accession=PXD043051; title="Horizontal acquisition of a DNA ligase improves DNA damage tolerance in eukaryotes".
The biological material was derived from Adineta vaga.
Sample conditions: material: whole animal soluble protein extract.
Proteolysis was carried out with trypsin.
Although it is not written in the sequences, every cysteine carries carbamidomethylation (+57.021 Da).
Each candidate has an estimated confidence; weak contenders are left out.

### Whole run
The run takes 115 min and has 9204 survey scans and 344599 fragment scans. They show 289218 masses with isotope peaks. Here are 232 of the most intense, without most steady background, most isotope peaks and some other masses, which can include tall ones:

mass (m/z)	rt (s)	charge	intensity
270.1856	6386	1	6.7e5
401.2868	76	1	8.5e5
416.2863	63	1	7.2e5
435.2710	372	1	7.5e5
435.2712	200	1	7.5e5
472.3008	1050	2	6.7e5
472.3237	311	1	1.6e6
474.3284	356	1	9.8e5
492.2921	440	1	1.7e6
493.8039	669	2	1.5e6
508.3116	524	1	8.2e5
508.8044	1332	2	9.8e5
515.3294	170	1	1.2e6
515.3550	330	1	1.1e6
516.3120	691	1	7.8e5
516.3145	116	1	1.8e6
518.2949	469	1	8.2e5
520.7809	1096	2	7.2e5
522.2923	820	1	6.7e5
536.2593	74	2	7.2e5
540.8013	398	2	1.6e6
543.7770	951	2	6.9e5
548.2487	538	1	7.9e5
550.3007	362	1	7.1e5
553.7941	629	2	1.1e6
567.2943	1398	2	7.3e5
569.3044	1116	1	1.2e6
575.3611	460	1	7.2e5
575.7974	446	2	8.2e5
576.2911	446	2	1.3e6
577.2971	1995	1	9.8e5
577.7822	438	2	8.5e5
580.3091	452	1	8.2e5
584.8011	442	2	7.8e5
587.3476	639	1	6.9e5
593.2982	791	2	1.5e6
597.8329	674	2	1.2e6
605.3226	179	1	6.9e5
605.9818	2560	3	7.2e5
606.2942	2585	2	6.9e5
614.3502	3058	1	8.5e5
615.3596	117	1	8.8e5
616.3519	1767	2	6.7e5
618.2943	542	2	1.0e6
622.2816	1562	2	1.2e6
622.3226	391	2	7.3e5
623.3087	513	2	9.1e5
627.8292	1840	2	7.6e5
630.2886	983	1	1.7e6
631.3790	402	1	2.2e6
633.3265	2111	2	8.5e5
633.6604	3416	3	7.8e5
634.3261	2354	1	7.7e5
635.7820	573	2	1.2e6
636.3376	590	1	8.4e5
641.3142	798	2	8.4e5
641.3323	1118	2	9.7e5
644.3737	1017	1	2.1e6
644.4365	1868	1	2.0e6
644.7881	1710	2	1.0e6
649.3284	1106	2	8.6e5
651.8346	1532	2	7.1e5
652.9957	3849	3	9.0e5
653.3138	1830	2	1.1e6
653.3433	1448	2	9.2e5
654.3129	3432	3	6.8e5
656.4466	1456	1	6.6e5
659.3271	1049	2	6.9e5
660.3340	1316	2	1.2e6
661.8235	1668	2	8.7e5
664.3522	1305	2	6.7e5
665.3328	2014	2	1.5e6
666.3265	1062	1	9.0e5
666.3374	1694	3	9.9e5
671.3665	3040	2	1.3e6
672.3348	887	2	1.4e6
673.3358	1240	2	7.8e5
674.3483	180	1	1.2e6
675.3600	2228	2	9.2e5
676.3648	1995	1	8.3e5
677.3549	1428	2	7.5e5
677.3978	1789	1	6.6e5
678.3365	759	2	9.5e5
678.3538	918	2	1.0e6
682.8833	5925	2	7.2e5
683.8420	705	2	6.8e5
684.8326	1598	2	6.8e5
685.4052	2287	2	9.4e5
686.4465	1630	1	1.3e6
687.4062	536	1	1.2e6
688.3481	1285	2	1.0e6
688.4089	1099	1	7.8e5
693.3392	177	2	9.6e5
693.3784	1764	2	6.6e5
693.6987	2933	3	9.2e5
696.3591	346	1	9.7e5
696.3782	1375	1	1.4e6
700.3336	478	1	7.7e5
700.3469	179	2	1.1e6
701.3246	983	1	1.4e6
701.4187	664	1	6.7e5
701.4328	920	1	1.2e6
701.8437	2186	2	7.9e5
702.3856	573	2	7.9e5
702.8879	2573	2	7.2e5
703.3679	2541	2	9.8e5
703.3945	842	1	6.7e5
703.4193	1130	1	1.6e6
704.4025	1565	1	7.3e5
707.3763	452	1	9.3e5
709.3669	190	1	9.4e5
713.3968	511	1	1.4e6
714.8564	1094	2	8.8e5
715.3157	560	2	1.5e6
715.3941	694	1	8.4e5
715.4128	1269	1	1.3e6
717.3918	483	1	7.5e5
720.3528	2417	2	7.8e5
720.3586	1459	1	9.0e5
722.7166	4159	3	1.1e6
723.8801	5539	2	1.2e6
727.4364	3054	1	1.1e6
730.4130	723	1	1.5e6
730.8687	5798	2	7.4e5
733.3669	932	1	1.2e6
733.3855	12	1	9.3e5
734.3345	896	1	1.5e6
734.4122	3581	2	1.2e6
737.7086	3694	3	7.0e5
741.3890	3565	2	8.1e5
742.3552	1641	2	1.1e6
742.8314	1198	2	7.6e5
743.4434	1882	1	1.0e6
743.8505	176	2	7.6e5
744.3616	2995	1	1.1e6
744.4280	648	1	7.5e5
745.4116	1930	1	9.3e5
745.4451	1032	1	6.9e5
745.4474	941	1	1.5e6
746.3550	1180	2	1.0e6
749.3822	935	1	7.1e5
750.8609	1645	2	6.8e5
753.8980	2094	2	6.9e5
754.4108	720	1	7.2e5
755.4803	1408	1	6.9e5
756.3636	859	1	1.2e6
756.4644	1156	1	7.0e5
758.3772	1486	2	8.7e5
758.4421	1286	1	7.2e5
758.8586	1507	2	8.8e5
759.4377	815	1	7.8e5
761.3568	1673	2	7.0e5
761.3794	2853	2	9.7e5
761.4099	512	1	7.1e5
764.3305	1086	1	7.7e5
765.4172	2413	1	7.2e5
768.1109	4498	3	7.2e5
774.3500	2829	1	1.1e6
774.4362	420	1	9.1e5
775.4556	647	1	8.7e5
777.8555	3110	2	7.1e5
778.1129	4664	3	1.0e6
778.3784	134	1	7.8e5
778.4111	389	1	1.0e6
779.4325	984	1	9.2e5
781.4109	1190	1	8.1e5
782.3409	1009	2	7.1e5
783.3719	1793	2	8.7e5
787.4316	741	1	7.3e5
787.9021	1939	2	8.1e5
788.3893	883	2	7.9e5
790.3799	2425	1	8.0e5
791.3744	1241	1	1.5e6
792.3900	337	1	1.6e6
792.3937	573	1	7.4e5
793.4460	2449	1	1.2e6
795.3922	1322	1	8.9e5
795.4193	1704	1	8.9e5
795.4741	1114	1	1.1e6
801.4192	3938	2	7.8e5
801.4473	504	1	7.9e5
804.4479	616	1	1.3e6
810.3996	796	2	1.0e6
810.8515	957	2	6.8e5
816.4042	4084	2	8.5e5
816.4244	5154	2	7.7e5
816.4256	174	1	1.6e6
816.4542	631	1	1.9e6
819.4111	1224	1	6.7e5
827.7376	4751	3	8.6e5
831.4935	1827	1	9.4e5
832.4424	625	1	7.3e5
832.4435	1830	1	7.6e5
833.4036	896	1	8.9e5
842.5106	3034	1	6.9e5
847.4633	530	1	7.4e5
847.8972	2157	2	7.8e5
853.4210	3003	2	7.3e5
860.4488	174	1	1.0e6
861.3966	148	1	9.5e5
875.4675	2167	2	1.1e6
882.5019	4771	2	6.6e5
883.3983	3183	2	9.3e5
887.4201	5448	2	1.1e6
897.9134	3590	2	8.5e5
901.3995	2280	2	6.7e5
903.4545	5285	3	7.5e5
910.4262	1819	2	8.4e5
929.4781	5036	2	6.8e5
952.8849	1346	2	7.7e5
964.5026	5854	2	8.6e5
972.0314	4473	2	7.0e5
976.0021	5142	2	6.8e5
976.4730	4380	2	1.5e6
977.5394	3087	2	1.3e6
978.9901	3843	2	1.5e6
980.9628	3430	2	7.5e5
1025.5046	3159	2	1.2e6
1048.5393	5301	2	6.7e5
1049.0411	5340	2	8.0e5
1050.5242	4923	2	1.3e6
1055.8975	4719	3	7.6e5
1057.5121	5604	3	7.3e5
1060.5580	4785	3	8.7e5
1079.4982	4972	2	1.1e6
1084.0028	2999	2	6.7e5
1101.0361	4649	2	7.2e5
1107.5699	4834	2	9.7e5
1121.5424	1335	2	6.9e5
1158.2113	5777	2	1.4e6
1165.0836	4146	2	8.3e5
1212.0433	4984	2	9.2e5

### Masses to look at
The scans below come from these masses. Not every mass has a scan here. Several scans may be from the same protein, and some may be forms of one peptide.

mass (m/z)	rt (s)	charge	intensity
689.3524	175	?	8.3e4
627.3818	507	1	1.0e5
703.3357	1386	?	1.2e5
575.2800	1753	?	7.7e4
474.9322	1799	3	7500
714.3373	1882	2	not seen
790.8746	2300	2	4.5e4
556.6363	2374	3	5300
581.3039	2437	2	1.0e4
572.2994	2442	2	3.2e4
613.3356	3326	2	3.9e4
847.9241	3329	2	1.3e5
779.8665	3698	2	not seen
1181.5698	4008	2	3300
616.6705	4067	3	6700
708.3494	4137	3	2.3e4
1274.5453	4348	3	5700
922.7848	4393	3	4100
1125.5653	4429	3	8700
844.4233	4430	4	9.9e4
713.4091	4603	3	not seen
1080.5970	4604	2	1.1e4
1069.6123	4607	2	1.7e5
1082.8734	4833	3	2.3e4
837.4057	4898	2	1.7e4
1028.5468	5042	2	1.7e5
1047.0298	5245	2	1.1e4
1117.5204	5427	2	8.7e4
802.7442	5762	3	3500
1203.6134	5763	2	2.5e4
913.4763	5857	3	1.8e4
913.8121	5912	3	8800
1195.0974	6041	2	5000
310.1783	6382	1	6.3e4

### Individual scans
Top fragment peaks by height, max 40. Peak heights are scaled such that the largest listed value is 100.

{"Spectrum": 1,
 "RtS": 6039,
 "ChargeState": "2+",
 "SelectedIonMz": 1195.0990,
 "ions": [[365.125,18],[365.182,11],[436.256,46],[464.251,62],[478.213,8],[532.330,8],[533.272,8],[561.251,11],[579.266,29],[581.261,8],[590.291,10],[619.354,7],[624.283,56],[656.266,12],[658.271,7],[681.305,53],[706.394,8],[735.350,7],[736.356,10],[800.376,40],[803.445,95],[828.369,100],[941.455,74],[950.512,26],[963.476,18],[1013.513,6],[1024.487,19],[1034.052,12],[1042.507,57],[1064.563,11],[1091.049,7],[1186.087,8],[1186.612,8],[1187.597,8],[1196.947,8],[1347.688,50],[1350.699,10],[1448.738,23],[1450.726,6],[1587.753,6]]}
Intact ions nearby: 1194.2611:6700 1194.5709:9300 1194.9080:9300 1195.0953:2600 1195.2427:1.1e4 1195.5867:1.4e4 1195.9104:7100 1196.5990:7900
Best match: [-17.0265]-QPVGVCGFITPWNFPSSMILR
P(correct): 0.99
Peak identities:
- 828.369: b8
- 803.445: y7
- 941.455: b9
- 464.251: b5
- 1042.507: b10
- 624.283: b6
- 681.305: b7
- 1347.688: y11
- 436.256: a5
- 800.376: a8
- 950.512: y8
- 1448.738: y12
- 1024.487: b10-H2O
- 963.476: y16(2+)
- 1064.563: y9
- 365.182: b4
- 478.213: internal CGFI
- 532.330: y4
- 706.394: y6
- 1186.087: precursor-H2O(2+)
- 1091.049: y19(2+)
- 619.354: y5

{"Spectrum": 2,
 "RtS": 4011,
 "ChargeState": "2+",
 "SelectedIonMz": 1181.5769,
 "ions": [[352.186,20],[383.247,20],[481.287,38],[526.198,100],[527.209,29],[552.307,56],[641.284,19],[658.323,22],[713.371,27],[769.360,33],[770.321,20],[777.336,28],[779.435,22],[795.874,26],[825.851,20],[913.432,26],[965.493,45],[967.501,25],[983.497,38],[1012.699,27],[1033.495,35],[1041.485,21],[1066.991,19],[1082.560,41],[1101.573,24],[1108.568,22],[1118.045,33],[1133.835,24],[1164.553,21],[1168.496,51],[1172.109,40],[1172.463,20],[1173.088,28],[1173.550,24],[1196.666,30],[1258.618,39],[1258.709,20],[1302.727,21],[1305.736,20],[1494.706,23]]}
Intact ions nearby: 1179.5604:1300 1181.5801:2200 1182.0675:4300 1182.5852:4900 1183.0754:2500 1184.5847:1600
Best match: AGPALAAGCTIVIKPAEDTPYSC
P(correct): 0.80
Peak identities:
- 526.198: y4
- 552.307: b7
- 965.493: b11-H2O
- 1082.560: b12
- 983.497: b11
- 1033.495: y19(2+)
- 769.360: b9
- 967.501: b20(2+)
- 1305.736: b14-H2O

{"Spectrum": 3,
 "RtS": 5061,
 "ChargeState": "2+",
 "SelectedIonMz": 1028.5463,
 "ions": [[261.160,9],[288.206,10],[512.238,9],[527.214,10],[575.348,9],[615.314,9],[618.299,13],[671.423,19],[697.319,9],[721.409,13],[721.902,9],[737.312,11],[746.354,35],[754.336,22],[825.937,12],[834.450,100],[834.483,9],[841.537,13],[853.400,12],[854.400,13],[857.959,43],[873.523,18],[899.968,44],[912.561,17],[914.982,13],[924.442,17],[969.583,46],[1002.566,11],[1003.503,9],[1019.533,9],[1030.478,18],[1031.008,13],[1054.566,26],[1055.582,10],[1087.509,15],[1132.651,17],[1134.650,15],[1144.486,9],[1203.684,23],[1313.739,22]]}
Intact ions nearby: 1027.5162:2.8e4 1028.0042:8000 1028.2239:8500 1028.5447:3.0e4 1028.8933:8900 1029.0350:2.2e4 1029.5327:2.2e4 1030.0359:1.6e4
Best match: NINPDEAVAYGAAVQAAILR
P(correct): 0.99
Peak identities:
- 969.583: y10
- 857.959: y17(2+)
- 1203.684: y12
- 754.336: b7
- 671.423: y6
- 924.442: b9
- 1132.651: y11
- 912.561: y9
- 1087.509: b10
- 914.982: y18(2+)
- 854.400: b8 M+1
- 853.400: b8
- 737.312: b7-NH3
- 288.206: y2
- 512.238: internal PDEAV
- 1019.533: precursor-H2O(2+)

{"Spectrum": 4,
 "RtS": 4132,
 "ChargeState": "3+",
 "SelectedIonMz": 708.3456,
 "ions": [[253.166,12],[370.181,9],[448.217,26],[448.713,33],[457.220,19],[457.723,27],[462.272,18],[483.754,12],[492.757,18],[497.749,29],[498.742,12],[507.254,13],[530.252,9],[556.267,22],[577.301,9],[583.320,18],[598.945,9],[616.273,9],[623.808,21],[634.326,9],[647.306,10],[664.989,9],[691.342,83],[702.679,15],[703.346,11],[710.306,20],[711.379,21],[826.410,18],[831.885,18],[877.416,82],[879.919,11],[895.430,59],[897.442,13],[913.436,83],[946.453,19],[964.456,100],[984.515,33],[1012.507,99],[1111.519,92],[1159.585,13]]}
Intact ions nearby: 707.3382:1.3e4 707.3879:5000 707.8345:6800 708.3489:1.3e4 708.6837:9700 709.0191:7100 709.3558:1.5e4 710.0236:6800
Best match: unassigned

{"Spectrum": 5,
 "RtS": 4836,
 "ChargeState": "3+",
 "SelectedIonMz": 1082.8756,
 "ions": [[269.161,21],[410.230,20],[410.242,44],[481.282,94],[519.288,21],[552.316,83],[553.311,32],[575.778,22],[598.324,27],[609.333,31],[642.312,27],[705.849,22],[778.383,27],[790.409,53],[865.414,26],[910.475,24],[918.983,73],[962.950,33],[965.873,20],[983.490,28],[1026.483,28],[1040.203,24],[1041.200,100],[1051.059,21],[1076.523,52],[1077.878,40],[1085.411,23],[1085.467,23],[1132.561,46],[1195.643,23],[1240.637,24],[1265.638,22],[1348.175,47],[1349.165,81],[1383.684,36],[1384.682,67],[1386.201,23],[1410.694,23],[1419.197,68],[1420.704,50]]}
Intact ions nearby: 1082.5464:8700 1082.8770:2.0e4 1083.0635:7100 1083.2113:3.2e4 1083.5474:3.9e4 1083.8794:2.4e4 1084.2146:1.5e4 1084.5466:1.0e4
Best match: AGPALAAGCTIVIKPAEDTPYSCLALCDLAK
P(correct): 0.90
Peak identities:
- 481.282: b6
- 552.316: b7
- 918.983: b19(2+)
- 1419.197: y26(2+)
- 790.409: y7
- 1348.175: y24(2+)
- 1132.561: y20(2+)
- 410.242: b5
- 1383.684: y25(2+)
- 609.333: b8
- 983.490: b11
- 1026.483: y18(2+)
- 910.475: b19-NH3(2+)
- 1410.694: y12
- 1195.643: b13
- 575.778: y10(2+)
- 705.849: y12(2+)

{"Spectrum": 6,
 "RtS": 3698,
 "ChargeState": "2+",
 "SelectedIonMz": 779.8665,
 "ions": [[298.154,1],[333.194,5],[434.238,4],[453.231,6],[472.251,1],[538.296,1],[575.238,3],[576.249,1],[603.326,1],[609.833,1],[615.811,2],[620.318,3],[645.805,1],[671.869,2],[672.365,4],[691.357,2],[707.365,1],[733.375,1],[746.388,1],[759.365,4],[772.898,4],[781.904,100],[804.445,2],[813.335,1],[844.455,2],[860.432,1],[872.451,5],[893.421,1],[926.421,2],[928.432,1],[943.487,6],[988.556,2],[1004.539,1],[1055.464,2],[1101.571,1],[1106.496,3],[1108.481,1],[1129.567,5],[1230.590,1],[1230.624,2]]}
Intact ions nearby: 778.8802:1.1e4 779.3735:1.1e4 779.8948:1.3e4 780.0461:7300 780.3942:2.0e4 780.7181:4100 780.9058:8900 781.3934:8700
Best match: ARFEELNMDMFR
P(correct): 0.90
Peak identities:
- 453.231: y3
- 1106.496: b9
- 926.421: y7
- 1055.464: y8
- 813.335: y6
- 746.388: b6
- 860.432: b7

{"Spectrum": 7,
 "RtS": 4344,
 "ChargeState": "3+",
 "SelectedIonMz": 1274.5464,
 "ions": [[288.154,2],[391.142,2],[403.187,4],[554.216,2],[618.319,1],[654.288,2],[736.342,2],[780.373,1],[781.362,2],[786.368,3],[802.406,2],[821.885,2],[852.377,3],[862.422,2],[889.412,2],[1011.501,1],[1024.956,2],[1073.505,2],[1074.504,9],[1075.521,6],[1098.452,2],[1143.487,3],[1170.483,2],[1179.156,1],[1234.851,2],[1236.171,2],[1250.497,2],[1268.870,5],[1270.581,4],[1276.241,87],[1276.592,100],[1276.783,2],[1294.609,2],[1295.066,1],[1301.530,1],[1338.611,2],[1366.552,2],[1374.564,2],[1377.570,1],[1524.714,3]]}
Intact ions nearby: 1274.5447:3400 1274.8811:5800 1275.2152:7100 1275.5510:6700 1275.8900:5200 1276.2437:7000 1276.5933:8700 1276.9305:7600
Best match: SHEEAVQAGSYCAFECIQQSGCTFPDKPSFDPAT
P(correct): 0.90
Peak identities:
- 1074.504: y10
- 1268.870: precursor-NH3(3+)
- 403.187: y4
- 852.377: b8
- 862.422: y8
- 288.154: y3
- 1374.564: b24(2+)
- 554.216: b5
- 1098.452: b19(2+)
- 1250.497: b22(2+)
- 1170.483: b21(2+)
- 1301.530: b12-H2O

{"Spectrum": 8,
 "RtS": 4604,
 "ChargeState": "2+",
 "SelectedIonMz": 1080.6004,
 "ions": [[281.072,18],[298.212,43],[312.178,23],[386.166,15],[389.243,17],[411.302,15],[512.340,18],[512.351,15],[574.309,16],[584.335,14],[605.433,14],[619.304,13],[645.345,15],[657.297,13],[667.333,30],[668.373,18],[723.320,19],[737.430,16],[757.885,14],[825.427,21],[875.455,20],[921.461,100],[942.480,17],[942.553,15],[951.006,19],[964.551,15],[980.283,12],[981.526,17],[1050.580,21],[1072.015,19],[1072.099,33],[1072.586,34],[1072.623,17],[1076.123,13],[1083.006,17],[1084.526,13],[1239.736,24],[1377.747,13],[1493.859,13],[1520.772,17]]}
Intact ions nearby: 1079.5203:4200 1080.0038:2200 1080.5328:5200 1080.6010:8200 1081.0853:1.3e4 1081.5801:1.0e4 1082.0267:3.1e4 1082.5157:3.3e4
Best match: VVVITQGSDPTVLAIAGQEIK plus a sodium ion in place of a proton (+21.982 Da), site not determined
P(correct): 0.90
Peak identities:
- 921.461: b9
- 298.212: b3
- 1072.099: precursor-NH3(2+)
- 1239.736: y12
- 875.455: y17(2+)
- 512.340: b5
- 1520.772: y15
- 981.526: y19(2+)
- 389.243: y3
- 574.309: y5
- 645.345: y6
- 942.553: y9
- 386.166: internal AGQE
- 411.302: b4

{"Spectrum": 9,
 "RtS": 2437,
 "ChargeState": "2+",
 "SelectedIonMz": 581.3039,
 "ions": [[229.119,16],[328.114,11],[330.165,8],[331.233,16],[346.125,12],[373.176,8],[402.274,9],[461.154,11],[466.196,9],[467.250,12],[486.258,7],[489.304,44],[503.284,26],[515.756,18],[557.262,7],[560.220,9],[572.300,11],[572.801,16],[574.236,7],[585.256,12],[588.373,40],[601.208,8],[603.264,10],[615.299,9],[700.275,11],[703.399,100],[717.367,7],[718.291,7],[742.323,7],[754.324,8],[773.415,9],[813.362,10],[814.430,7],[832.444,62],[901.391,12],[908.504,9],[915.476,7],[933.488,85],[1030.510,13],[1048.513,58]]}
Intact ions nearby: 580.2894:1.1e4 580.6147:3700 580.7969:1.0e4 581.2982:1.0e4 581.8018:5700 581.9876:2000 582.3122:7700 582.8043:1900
Best match: LDTEDVSAIAK
P(correct): 0.99
Peak identities:
- 703.399: y7
- 933.488: y9
- 832.444: y8
- 1048.513: y10
- 489.304: y5
- 588.373: y6
- 515.756: y10-H2O(2+)
- 229.119: b2
- 331.233: y3
- 1030.510: y10-H2O
- 467.250: y9(2+)
- 346.125: internal DTE
- 461.154: internal DTED
- 572.300: precursor-H2O(2+)
- 328.114: internal DTE-H2O
- 813.362: b8-H2O
- 402.274: y4
- 330.165: b3
- 742.323: b7-H2O
- 915.476: y9-H2O
- 574.236: b5
- 814.430: y8-H2O

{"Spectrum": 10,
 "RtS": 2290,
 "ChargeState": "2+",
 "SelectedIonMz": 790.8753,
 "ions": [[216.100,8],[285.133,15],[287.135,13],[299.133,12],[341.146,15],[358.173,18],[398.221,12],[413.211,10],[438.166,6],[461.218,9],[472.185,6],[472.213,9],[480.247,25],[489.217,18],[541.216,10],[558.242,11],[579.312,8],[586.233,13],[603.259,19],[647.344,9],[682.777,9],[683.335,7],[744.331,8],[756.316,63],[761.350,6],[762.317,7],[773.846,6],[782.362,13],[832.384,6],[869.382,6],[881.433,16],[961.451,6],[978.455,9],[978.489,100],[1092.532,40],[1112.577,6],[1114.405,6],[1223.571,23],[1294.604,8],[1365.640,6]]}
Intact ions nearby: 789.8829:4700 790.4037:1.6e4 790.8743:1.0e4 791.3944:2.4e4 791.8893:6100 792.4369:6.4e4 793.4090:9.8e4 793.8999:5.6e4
Best match: SQAAMNPSNTVFDAK
P(correct): 0.99
Peak identities:
- 978.489: y9
- 1092.532: y10
- 480.247: y4
- 1223.571: y11
- 603.259: b6
- 489.217: b5
- 358.173: b4
- 881.433: y8
- 341.146: b4-NH3
- 782.362: precursor-NH3(2+)
- 287.135: b3
- 586.233: b6-NH3
- 299.133: internal NPS
- 461.218: a5
- 1294.604: y12
- 216.100: b2
- 579.312: y5
- 683.335: y13(2+)
- 472.185: b5-NH3
- 1365.640: y13
- 961.451: y9-NH3

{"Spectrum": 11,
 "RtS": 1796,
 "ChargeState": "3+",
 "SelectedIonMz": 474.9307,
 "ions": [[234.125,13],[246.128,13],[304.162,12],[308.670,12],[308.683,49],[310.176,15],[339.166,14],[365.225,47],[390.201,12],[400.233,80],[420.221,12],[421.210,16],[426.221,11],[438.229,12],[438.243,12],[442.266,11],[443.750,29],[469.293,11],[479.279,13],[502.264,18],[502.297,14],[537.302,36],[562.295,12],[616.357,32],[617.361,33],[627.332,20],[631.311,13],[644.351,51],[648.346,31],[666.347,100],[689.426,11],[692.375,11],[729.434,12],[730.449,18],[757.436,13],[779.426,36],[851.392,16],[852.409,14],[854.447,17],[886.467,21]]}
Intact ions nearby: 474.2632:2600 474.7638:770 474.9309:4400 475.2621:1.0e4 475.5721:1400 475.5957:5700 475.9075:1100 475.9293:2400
Best match: DRKPFIEVQYK
P(correct): 0.99
Peak identities:
- 666.347: y5
- 400.233: b3
- 644.351: b5
- 779.426: y6
- 537.302: y4
- 616.357: a5
- 648.346: y5-H2O
- 443.750: b7(2+)
- 886.467: b7
- 627.332: b5-NH3
- 421.210: y3-NH3
- 310.176: y2
- 479.279: b4-H2O
- 757.436: b6
- 390.201: internal FIE
- 420.221: y3-H2O
- 438.229: y3

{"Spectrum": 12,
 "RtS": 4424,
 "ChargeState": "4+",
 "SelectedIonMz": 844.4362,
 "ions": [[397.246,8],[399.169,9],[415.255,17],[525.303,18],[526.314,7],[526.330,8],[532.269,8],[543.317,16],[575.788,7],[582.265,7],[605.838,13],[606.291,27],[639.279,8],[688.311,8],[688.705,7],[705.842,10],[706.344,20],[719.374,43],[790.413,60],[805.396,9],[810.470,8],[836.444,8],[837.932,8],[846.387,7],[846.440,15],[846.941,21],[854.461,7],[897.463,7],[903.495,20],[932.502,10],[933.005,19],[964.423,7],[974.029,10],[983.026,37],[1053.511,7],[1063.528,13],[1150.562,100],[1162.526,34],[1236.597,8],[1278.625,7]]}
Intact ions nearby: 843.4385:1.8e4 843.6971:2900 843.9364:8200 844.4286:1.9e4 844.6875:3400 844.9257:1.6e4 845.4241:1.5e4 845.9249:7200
Compared with scan 5, this peptide measures about 128.11 Da heavier. Shared peaks include scan 5's y7, y10(2+) and y12(2+). Moved by the same mass, divided by the ion's charge: that scan's b19(2+) to 983.026 (b20(2+) here).
Best match: KAGPALAAGCTIVIKPAEDTPYSCLALCDLAK
P(correct): 0.90
Peak identities:
- 1150.562: y10
- 790.413: y7
- 719.374: y6
- 983.026: b20(2+)
- 606.291: y5
- 903.495: y8
- 933.005: b19(2+) M+1
- 1063.528: y9
- 605.838: b13(2+)
- 932.502: b19(2+)
- 705.842: y12(2+)
- 974.029: b20-H2O(2+)
- 532.269: y9(2+)
- 810.470: b17(2+)
- 575.788: y10(2+)
- 897.463: b10

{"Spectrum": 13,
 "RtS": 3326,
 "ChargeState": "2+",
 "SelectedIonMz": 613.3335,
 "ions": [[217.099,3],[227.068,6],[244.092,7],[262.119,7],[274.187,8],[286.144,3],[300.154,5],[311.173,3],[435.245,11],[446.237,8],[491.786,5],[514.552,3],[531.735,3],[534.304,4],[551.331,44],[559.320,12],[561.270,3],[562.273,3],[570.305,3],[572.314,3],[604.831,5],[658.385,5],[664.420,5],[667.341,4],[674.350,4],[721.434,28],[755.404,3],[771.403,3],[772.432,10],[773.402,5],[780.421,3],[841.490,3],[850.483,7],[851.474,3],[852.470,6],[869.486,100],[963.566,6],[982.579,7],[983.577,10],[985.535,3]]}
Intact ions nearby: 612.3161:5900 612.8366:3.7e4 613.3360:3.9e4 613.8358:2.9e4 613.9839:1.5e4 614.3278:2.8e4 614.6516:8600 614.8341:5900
Best match: FDLEGIPPAPR[+14.0157]
P(correct): 0.85
Peak identities:
- 551.331: y5
- 721.434: y7
- 850.483: y8
- 963.566: y9
- 300.154: internal LEG
- 664.420: y6
- 604.831: precursor-NH3(2+)
- 534.304: y5-NH3

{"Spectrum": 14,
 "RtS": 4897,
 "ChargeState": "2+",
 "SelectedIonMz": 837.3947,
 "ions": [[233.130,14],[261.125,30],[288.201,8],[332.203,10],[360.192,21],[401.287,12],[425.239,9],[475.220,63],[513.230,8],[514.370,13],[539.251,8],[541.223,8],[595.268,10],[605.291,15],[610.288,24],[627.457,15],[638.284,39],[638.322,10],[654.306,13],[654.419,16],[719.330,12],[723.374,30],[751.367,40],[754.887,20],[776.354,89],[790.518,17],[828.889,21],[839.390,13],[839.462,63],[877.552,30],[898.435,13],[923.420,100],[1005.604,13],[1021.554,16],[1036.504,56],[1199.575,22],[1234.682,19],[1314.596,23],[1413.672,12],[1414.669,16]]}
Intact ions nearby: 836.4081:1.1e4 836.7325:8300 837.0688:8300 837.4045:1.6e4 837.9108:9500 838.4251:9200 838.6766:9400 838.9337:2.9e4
Best match: PYVDYLFGNETEAR
P(correct): 0.99
Peak identities:
- 923.420: y8
- 776.354: y7
- 475.220: b4
- 1036.504: y9
- 751.367: b6
- 638.284: b5
- 723.374: a6
- 261.125: b2
- 610.288: a5
- 1314.596: y11
- 1199.575: y10
- 360.192: b3
- 828.889: precursor-NH3(2+)
- 1414.669: y12 M+1
- 605.291: y5
- 233.130: a2
- 898.435: b7
- 1413.672: y12
- 719.330: y6
- 539.251: internal DYLF

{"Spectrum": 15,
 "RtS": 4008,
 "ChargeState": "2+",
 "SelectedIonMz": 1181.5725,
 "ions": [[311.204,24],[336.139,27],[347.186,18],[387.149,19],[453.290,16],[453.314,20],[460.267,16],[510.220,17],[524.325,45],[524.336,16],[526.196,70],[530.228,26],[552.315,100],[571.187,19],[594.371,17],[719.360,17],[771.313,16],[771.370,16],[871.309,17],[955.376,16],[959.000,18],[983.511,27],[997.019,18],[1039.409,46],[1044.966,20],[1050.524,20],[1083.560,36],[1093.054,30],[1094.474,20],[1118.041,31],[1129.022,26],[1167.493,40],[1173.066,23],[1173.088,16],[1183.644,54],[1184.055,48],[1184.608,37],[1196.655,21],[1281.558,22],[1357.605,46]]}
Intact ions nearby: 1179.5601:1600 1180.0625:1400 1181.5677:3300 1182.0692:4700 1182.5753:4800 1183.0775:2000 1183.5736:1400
Best match: AGPALAAGCTIVIKPAEDTPYSC
P(correct): 0.65
Peak identities:
- 552.315: b7
- 526.196: y4
- 1039.409: y9
- 1167.493: y10
- 1083.560: b22-H2O(2+)
- 983.511: b11
- 1173.066: precursor-NH3(2+)
- 959.000: b20-NH3(2+)
- 871.309: y7

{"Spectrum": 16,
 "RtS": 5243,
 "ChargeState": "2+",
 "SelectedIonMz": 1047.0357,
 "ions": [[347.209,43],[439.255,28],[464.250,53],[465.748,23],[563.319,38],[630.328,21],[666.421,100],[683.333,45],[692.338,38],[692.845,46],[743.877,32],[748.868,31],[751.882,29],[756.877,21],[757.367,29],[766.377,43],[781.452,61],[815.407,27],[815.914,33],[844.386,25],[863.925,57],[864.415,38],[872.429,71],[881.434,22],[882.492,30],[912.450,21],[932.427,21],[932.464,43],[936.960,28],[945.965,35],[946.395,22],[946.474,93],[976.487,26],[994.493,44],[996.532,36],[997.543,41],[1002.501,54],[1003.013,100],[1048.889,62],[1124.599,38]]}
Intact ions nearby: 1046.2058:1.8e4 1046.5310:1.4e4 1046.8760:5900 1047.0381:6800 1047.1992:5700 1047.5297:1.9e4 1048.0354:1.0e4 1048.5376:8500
Best match: KPLDIVDTNGAGDSFVGGFLA
P(correct): 0.99
Peak identities:
- 666.421: b6
- 872.429: b18(2+)
- 781.452: b7
- 863.925: b18-NH3(2+)
- 1002.501: b20(2+)
- 464.250: y5
- 692.845: b14(2+) M+1
- 683.333: b14-H2O(2+)
- 997.543: b9 M+1
- 1124.599: b11
- 563.319: y6
- 692.338: b14(2+)
- 996.532: b9
- 945.965: b19(2+)
- 815.914: b16(2+) M+1
- 882.492: b8
- 757.367: b15-NH3(2+)
- 936.960: b19-H2O(2+)
- 439.255: internal PLDI
- 815.407: b16(2+)
- 756.877: b15-H2O(2+)
- 912.450: y9

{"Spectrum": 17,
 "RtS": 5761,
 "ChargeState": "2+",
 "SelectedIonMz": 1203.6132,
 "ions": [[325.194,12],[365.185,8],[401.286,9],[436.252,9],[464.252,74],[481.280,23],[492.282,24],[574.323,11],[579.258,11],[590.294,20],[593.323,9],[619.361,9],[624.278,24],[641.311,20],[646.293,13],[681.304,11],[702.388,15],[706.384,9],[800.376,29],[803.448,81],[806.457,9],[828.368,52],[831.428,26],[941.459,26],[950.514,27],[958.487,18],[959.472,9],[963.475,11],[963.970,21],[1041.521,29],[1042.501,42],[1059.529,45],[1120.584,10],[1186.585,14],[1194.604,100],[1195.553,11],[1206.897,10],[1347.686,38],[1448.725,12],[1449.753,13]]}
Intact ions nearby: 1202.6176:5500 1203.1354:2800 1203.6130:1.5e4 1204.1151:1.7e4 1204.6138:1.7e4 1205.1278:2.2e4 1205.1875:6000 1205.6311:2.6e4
Relative to scan 1, the neutral mass is about 17.03 Da heavier. The peaks in common include that scan's y5, y6, y7, y8, y11, y12 and y16(2+). Moved by the same mass: that scan's b5 to 481.280, b6 to 641.311, b9 to 958.487, b10 to 1059.529.
Best match: QPVGVCGFITPWNFPSSMILR
P(correct): 0.99
Peak identities:
- 1194.604: precursor-H2O(2+)
- 803.448: y7
- 464.252: b5-NH3
- 828.368: b8-NH3
- 1059.529: b10
- 1042.501: b10-NH3
- 1347.686: y11
- 1041.521: y18(2+)
- 950.514: y8
- 941.459: b9-NH3
- 624.278: b6-NH3
- 481.280: b5
- 963.970: y16(2+) M+1
- 641.311: b6
- 958.487: b9
- 1448.725: y12
- 325.194: b3
- 963.475: y16(2+)
- 681.304: b7-NH3
- 706.384: y6
- 401.286: y3
- 619.361: y5
- 365.185: b4-NH3

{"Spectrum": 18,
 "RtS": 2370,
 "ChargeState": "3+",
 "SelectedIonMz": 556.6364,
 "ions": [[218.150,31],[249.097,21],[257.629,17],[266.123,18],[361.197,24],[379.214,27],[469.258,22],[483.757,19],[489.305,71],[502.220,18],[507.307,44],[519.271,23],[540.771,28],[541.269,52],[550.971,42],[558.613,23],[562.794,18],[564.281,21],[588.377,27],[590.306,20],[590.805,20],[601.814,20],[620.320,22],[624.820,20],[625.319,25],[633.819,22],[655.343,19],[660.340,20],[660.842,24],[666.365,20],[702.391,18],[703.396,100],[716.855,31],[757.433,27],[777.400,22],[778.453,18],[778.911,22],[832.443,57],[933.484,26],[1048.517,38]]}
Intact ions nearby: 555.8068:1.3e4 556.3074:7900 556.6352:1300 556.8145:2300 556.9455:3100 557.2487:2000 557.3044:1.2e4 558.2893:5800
Compared with scan 9, this peptide measures about 506.29 Da heavier. The peaks in common include that scan's y5, y6, y7, y8, y9 and y10.
Best match: HQLKLDTEDVSAIAK
P(correct): 0.99
Peak identities:
- 703.396: y7
- 489.305: y5
- 832.443: y8
- 507.307: b4
- 550.971: precursor-NH3(3+)
- 1048.517: y10
- 218.150: y2
- 540.771: b9(2+)
- 379.214: b3
- 588.377: y6
- 933.484: y9
- 625.319: b11-NH3(2+)
- 361.197: b3-H2O
- 660.842: b12-H2O(2+) M+1
- 633.819: b11(2+)
- 249.097: b2-NH3
- 590.805: b10(2+) M+1
- 590.306: b10(2+)
- 624.820: b11-H2O(2+)
- 660.340: b12-H2O(2+)
- 266.123: b2

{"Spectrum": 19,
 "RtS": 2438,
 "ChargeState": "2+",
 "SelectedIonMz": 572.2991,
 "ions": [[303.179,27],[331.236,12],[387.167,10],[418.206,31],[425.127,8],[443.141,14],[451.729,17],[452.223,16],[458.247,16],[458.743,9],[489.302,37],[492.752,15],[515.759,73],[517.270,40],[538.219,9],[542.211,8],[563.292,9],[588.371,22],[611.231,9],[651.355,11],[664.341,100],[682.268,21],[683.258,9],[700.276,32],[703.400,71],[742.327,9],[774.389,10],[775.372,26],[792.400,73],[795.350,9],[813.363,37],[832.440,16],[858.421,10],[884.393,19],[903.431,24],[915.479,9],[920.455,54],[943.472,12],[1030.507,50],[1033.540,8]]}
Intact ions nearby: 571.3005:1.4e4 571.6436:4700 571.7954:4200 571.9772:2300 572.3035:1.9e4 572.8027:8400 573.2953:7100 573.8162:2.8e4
Relative to scan 9, the neutral mass is about 18.01 Da lighter. Shared peaks include that scan's y3, y5, y6, y7 and y8. Moved by the same mass, divided by the ion's charge: that scan's y9 to 915.479, y9(2+) to 458.247, y10 to 1030.507.
Best match: LDT[-18.0106]EDVSAIAK
P(correct): 0.80
Other candidates: LD[-18.0106]TEDVSAIAK, probability 0.10
Peak identities under the best match:
- 515.759: y10(2+)
- 703.400: y7
- 1030.507: y10
- 813.363: b8
- 489.302: y5
- 588.371: y6
- 832.440: y8
- 458.247: y9(2+)
- 443.141: internal DT[-18.0106]ED
- 331.236: y3
- 742.327: b7
- 795.350: b8-H2O
- 538.219: b5-H2O
- 915.479: y9
- 563.292: precursor-H2O(2+)

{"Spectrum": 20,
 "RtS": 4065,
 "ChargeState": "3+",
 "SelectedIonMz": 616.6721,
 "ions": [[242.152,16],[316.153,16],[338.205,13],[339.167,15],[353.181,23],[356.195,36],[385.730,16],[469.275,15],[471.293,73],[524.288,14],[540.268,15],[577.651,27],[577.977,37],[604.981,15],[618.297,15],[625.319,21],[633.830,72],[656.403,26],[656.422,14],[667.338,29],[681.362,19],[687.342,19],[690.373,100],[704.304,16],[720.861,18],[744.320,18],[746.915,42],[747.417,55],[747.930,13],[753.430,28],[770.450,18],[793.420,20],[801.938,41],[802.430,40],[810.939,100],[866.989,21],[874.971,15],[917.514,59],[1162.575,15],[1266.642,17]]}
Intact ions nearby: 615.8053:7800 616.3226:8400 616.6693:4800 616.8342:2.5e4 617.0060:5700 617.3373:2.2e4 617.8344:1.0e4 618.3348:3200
Best match: VQQLLSDFFNGKPLNK
P(correct): 0.99
Peak identities:
- 690.373: y12(2+)
- 810.939: y14(2+)
- 471.293: y4
- 633.830: y11(2+)
- 917.514: y8
- 747.417: y13(2+) M+1
- 746.915: y13(2+)
- 801.938: y14-H2O(2+)
- 802.430: y14-NH3(2+)
- 356.195: b3
- 753.430: y7-NH3
- 656.403: y6
- 625.319: y11-NH3(2+)
- 681.362: y12-H2O(2+)
- 770.450: y7
- 1266.642: y11
- 316.153: internal LSD
- 242.152: internal QL
- 385.730: y7(2+)
- 874.971: y15(2+)
- 1162.575: y10-NH3
- 469.275: b4
- 339.167: b3-NH3
- 524.288: y9-NH3(2+)

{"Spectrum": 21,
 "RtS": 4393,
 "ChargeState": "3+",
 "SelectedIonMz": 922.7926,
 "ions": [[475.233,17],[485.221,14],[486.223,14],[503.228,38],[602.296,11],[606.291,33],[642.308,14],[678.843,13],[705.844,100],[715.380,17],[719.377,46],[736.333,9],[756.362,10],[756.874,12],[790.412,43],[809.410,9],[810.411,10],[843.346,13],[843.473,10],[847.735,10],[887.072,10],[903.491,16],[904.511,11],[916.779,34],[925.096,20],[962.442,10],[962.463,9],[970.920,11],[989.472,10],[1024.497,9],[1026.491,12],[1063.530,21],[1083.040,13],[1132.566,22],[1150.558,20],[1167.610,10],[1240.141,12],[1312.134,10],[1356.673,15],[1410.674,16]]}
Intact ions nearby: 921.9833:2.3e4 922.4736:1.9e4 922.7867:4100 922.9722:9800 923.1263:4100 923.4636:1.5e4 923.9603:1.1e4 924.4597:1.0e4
Compared with scan 5, this peptide measures about 480.25 Da lighter. Recurring here: that scan's y7, y12, y12(2+), y18(2+) and y20(2+). Shifted by that mass, divided by the ion's charge: scan 5's b13 to 715.380 (b7 here), b19(2+) to 678.843 (b13(2+) here).
Best match: AGCTIVIKPAEDTPYSCLALCDLAK
P(correct): 0.99
Peak identities:
- 705.844: y12(2+)
- 719.377: y6
- 790.412: y7
- 503.228: b5
- 916.779: precursor-H2O(3+)
- 606.291: y5
- 1132.566: y20(2+)
- 1063.530: y9
- 1150.558: y10
- 715.380: b7
- 475.233: a5
- 1410.674: y12
- 903.491: y8
- 1356.673: b13
- 485.221: b5-H2O
- 678.843: b13(2+)
- 1083.040: y19(2+)
- 1026.491: y18(2+)
- 602.296: b6
- 962.442: y17(2+)
- 843.473: b8
- 756.362: y13(2+)
- 1024.497: b19(2+)

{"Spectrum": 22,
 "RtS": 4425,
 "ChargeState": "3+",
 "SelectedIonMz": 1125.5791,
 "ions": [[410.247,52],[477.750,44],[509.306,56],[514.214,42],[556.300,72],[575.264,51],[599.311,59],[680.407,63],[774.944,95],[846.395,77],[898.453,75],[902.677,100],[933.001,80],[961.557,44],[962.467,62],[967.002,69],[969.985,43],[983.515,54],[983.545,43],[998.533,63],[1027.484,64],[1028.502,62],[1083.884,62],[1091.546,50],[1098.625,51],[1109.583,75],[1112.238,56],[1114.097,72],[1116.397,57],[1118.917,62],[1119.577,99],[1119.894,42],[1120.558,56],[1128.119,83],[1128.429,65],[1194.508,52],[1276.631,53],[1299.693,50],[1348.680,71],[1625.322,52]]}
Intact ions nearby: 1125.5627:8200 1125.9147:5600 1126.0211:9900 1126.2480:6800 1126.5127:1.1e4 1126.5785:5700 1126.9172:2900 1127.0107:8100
Best match: KAGPALAAGCTIVIKPAEDTPYSCLALCDLAK
P(correct): 0.60
Peak identities:
- 1119.577: precursor-H2O(3+)
- 774.944: b16(2+)
- 556.300: b12(2+)
- 680.407: b8
- 1119.894: precursor-NH3(3+)

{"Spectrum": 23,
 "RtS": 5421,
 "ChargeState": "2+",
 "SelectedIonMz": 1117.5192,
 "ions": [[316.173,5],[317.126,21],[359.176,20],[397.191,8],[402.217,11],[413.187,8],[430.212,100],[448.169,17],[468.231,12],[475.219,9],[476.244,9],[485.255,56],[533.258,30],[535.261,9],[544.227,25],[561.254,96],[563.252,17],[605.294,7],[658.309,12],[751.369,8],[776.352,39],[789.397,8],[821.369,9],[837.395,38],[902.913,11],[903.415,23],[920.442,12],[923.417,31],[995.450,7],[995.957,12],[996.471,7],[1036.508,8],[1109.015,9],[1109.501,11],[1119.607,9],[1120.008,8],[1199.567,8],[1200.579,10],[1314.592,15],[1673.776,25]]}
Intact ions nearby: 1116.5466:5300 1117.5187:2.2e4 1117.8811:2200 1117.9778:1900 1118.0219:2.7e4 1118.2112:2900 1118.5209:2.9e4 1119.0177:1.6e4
Relative to scan 14, the neutral mass is about 560.25 Da heavier. The peaks in common include that scan's y5, y7, y8, y9, y10 and y11. Shifted by that mass: scan 14's b2 to 821.369 (b7 here), b3 to 920.442 (b8 here).
Best match: LMNAMPYVDYLFGNETEAR
P(correct): 0.99
Peak identities:
- 430.212: b4
- 561.254: b5
- 776.352: y7
- 837.395: y14(2+)
- 923.417: y8
- 533.258: a5
- 1673.776: y14
- 544.227: b5-NH3
- 903.415: b8-NH3
- 317.126: internal MNA
- 359.176: b3
- 448.169: internal MNAM
- 1314.592: y11
- 658.309: b6
- 995.957: y17(2+) M+1
- 920.442: b8
- 902.913: y15(2+)
- 402.217: a4
- 1200.579: y10 M+1
- 476.244: y4
- 1109.015: precursor-NH3(2+)
- 821.369: b7
- 475.219: internal PYVD
- 413.187: b4-NH3
- 1199.567: y10
- 1036.508: y9
- 751.369: internal PYVDYL
- 995.450: y17(2+)
- 605.294: y5

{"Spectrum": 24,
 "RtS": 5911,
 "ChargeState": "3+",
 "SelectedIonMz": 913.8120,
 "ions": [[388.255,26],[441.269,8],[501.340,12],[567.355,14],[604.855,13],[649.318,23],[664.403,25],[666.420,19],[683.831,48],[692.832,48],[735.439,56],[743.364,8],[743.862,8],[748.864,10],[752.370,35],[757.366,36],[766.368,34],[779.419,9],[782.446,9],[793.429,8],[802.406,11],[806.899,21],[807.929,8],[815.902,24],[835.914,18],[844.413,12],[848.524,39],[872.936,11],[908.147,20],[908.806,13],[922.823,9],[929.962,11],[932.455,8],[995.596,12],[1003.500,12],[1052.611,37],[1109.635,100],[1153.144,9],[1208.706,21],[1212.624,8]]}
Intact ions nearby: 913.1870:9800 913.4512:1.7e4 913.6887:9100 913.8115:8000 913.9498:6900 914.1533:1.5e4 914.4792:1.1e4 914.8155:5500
Best match: KPLDIVDTN[+0.9840]GAGDSFVGGFLAYLALGK
P(correct): 0.90
Peak identities:
- 1109.635: y11
- 735.439: y7
- 683.831: b14-H2O(2+)
- 692.832: b14(2+)
- 848.524: y8
- 1052.611: y10
- 757.366: b15-H2O(2+)
- 766.368: b15(2+)
- 388.255: y4
- 664.403: y6
- 815.902: b16(2+)
- 649.318: b13(2+)
- 1208.706: y12
- 806.899: b16-H2O(2+)
- 666.420: b6
- 567.355: b5
- 604.855: y12(2+)
- 501.340: y5
- 995.596: y9
- 844.413: b17(2+)
- 779.419: y15(2+)
- 441.269: internal LDIV
- 807.929: y16(2+)

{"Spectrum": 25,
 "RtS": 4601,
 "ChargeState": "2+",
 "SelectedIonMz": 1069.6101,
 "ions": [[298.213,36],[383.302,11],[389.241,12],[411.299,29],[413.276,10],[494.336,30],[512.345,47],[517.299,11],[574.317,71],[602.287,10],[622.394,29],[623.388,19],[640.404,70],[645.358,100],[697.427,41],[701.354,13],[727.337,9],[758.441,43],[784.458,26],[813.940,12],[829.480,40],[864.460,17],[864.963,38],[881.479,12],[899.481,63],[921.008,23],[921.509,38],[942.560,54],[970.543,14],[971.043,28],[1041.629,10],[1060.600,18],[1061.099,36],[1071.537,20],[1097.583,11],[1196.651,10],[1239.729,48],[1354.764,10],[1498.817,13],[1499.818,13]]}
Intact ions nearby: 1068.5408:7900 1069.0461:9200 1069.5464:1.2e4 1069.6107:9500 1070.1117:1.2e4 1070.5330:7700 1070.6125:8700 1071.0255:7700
Compared with scan 8, the neutral mass is about 21.98 Da lighter. Shared peaks include scan 8's b3, b4, b5, y3, y5, y6, y9 and y12. Moved by the same mass, divided by the ion's charge: that scan's b9 to 899.481, y15 to 1498.817, y17(2+) to 864.460, y19(2+) to 970.543.
Best match: VVVITQGSDPTVLAIAGQEIK
P(correct): 0.99
Peak identities:
- 645.358: y6
- 574.317: y5
- 640.404: b6
- 899.481: b9
- 942.560: y9
- 1239.729: y12
- 512.345: b5
- 758.441: y7
- 697.427: b7
- 829.480: y8
- 921.509: y18(2+) M+1
- 1061.099: precursor-NH3(2+)
- 298.213: b3
- 494.336: b5-H2O
- 411.299: b4
- 622.394: b6-H2O
- 971.043: y19(2+) M+1
- 784.458: b8
- 921.008: y18(2+)
- 1060.600: precursor-H2O(2+)
- 864.460: y17(2+)
- 970.543: y19(2+)
- 1499.818: y15 M+1
- 1498.817: y15
- 389.241: y3
- 881.479: b9-H2O
- 813.940: y16(2+)
- 517.299: y4
- 383.302: a4
- 1097.583: b11
- 1354.764: y13
- 413.276: internal VVIT
- 1041.629: y10
- 1196.651: b12

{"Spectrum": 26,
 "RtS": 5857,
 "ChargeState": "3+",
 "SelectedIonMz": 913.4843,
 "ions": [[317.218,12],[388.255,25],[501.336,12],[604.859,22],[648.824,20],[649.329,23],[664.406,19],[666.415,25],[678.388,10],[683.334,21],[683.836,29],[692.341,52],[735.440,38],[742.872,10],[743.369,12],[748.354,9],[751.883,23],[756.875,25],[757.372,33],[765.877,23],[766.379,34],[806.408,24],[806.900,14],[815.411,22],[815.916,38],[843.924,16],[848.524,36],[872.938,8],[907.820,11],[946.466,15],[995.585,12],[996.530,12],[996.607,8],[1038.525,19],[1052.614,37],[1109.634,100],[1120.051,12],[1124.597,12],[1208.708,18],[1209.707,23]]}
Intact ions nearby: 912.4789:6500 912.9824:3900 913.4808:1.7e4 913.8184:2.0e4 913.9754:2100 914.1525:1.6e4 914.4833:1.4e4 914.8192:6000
Compared with scan 24, the neutral mass is about 0.98 Da lighter. The peaks in common include scan 24's y6, y7, y8, y9, y10, y11, y12 and y12(2+). Shifted by that mass, divided by the ion's charge: that scan's b13(2+) to 648.824, b14(2+) to 692.341, b15(2+) to 765.877, b16(2+) to 815.411, b17(2+) to 843.924.
Best match: KPLDIVDTNGAGDSFVGGFLAYLALGK
P(correct): 0.99
Peak identities:
- 1109.634: y11
- 692.341: b14(2+)
- 735.440: y7
- 815.916: b16(2+) M+1
- 1052.614: y10
- 848.524: y8
- 766.379: b15(2+) M+1
- 757.372: b15-NH3(2+)
- 683.836: b14-NH3(2+)
- 666.415: b6
- 388.255: y4
- 756.875: b15-H2O(2+)
- 806.408: b16-H2O(2+)
- 765.877: b15(2+)
- 649.329: b13(2+) M+1
- 1209.707: y12 M+1
- 815.411: b16(2+)
- 604.859: y12(2+)
- 683.334: b14-H2O(2+)
- 648.824: b13(2+)
- 664.406: y6
- 1208.708: y12
- 843.924: b17(2+)
- 806.900: b16-NH3(2+)
- 1124.597: b11
- 995.585: y9
- 996.530: b9
- 501.336: y5
- 317.218: y3
- 907.820: precursor-NH3(3+)
- 678.388: y13(2+)

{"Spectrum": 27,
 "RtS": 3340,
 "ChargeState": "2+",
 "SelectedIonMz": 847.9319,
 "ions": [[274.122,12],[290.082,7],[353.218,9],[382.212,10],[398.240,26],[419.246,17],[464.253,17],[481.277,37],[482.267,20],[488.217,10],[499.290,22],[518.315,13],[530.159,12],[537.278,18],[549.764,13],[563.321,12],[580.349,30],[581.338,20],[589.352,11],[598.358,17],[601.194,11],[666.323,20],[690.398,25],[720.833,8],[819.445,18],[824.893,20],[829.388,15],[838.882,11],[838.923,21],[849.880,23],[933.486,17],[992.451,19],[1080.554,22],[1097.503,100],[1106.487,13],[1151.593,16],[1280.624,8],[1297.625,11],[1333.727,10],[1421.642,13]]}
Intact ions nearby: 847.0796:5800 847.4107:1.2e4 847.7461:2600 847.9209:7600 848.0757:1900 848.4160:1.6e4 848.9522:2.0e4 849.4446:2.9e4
Best match: QAVVTVPAYFNDSQR
P(correct): 0.60
Peak identities:
- 1097.503: y9
- 481.277: b5-H2O
- 580.349: b6-H2O
- 398.240: b4
- 499.290: b5
- 838.923: precursor-H2O(2+)
- 482.267: b5-NH3
- 581.338: b6-NH3
- 598.358: b6
- 1297.625: y11
- 488.217: y4-NH3
Likely co-fragmented peptide: LCRGTDYYETFNR [z=2] - b2 274.122, y4 537.278, y5 666.323, y6 829.388, y7 992.451, y11 1421.642

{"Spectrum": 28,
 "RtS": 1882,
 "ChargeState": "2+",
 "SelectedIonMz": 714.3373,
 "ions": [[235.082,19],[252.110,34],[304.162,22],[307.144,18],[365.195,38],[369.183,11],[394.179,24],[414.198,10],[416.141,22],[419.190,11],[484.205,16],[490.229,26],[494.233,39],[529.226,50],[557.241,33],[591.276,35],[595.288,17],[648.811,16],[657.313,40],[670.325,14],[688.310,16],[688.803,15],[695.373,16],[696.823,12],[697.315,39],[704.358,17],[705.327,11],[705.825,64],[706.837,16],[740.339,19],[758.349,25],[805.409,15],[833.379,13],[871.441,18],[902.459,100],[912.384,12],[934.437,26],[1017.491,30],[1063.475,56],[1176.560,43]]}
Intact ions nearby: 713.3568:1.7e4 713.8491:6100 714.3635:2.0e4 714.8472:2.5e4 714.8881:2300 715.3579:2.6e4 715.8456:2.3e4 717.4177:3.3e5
Best match: NHLETYLYSCK
P(correct): 0.99
Peak identities:
- 705.825: precursor-NH3(2+)
- 1063.475: y8
- 1176.560: y9
- 657.313: y10(2+)
- 494.233: b4
- 365.195: b3
- 252.110: b2
- 557.241: y4
- 934.437: y7
- 758.349: b6
- 394.179: y3
- 740.339: b6-H2O
- 235.082: b2-NH3
- 871.441: b7
- 307.144: y2
- 595.288: b5
- 648.811: y10-NH3(2+)
- 670.325: y5
- 833.379: y6
- 705.327: precursor-H2O(2+)

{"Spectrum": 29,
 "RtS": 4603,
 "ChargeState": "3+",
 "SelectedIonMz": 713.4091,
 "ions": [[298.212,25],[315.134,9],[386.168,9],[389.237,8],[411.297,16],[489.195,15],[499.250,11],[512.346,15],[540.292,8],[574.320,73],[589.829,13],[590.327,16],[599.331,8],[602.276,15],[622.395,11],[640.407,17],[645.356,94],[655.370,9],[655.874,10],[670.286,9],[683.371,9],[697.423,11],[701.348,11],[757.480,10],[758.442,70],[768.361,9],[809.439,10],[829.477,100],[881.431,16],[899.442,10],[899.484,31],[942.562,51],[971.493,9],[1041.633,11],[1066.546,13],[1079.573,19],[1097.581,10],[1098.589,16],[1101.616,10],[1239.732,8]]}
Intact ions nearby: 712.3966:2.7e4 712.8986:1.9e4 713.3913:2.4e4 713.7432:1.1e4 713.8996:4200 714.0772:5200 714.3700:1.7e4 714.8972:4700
Same neutral mass as scan 25, at another charge and at about the same time. The peaks in common include scan 25's y3, y5, y6, y7, y8, y9, y10 and y12.
Best match: VVVITQGSDPTVLAIAGQEIK
P(correct): 0.99
Peak identities:
- 829.477: y8
- 645.356: y6
- 574.320: y5
- 758.442: y7
- 942.562: y9
- 899.484: b9
- 298.212: b3
- 1079.573: b11-H2O
- 640.407: b6
- 411.297: b4
- 512.346: b5
- 622.395: b6-H2O
- 697.423: b7
- 1041.633: y10
- 1097.581: b11
- 386.168: internal AGQE
- 1239.732: y12
- 389.237: y3

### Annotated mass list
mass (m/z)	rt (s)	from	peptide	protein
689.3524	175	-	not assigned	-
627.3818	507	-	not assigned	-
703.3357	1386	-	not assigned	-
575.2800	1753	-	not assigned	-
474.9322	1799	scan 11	DRKPFIEVQYK	Uncharacterized protein (A0A814HKE9)
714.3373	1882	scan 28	NHLETYLYSCK	Uncharacterized protein (A0A814HKE9)
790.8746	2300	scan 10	SQAAMNPSNTVFDAK	Uncharacterized protein (A0A814HKE9)
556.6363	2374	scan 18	HQLKLDTEDVSAIAK	Adenosine kinase (B2ZF68)
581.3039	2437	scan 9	LDTEDVSAIAK	Adenosine kinase (B2ZF68)
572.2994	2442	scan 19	LDT[-18.0106]EDVSAIAK (site uncertain)	Adenosine kinase (B2ZF68)
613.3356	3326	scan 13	FDLEGIPPAPR[+14.0157]	Uncharacterized protein (A0A814HKE9)
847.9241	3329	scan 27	QAVVTVPAYFNDSQR (uncertain)	Uncharacterized protein (A0A814HKE9), if the peptide is right
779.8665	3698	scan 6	ARFEELNMDMFR	Uncharacterized protein (A0A814HKE9)
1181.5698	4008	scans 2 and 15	AGPALAAGCTIVIKPAEDTPYSC (uncertain)	Succinate-semialdehyde dehydrogenase (A0A818PMB5), if the peptide is right
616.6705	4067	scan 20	VQQLLSDFFNGKPLNK	Uncharacterized protein (A0A814HKE9)
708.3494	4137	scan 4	not assigned	-
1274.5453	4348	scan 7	SHEEAVQAGSYCAFECIQQSGCTFPDKPSFDPAT	Adenosine kinase (B2ZF68)
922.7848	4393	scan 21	AGCTIVIKPAEDTPYSCLALCDLAK	Succinate-semialdehyde dehydrogenase (A0A818PMB5)
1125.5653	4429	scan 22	KAGPALAAGCTIVIKPAEDTPYSCLALCDLAK (uncertain)	Succinate-semialdehyde dehydrogenase (A0A818PMB5), if the peptide is right
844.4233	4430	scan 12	KAGPALAAGCTIVIKPAEDTPYSCLALCDLAK	Succinate-semialdehyde dehydrogenase (A0A818PMB5)
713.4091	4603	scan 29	VVVITQGSDPTVLAIAGQEIK	Adenosine kinase (B2ZF68)
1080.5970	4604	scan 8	VVVITQGSDPTVLAIAGQEIK with a sodium ion in place of a proton (+21.982 Da); the site is not settled	Adenosine kinase (B2ZF68)
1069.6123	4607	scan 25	VVVITQGSDPTVLAIAGQEIK	Adenosine kinase (B2ZF68)
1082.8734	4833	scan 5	AGPALAAGCTIVIKPAEDTPYSCLALCDLAK	Succinate-semialdehyde dehydrogenase (A0A818PMB5)
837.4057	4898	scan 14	PYVDYLFGNETEAR	Adenosine kinase (B2ZF68)
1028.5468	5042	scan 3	NINPDEAVAYGAAVQAAILR	Uncharacterized protein (A0A814HKE9)
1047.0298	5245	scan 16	KPLDIVDTNGAGDSFVGGFLA	Adenosine kinase (B2ZF68)
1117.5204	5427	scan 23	LMNAMPYVDYLFGNETEAR	Adenosine kinase (B2ZF68)
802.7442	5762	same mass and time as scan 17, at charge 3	QPVGVCGFITPWNFPSSMILR	Succinate-semialdehyde dehydrogenase (A0A818PMB5)
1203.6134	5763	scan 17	QPVGVCGFITPWNFPSSMILR	Succinate-semialdehyde dehydrogenase (A0A818PMB5)
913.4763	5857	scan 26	KPLDIVDTNGAGDSFVGGFLAYLALGK	Adenosine kinase (B2ZF68)
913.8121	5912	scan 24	KPLDIVDTN[+0.9840]GAGDSFVGGFLAYLALGK	Adenosine kinase (B2ZF68)
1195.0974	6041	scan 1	[-17.0265]-QPVGVCGFITPWNFPSSMILR	Succinate-semialdehyde dehydrogenase (A0A818PMB5)
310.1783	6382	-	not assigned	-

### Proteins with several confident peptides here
- Scans 1, 5, 12, 17 and 21: 4 peptides of Succinate-semialdehyde dehydrogenase (OKA104_LOCUS7961, A0A818PMB5, Adineta steineri). These scans cover residues 160-212 of its 508 residues. Scans 2, 15 and 22 may belong here too.
- Scans 3, 6, 10, 11, 13, 20 and 28: 7 peptides of Uncharacterized protein (EDS130_LOCUS15400, A0A814HKE9, Adineta ricciae). These scans cover residues 63-77, 105-115, 312-323, 358-393, 471-481 and 552-562 of its 656 residues. Scan 27 may belong here too.
- Scans 7, 8, 9, 14, 16, 18, 19, 23, 24, 25, 26 and 29: 8 peptides of Adenosine kinase (B2ZF68, Adineta vaga). These scans cover residues 220-238, 243-257, 272-292 and 298-358 of its 361 residues.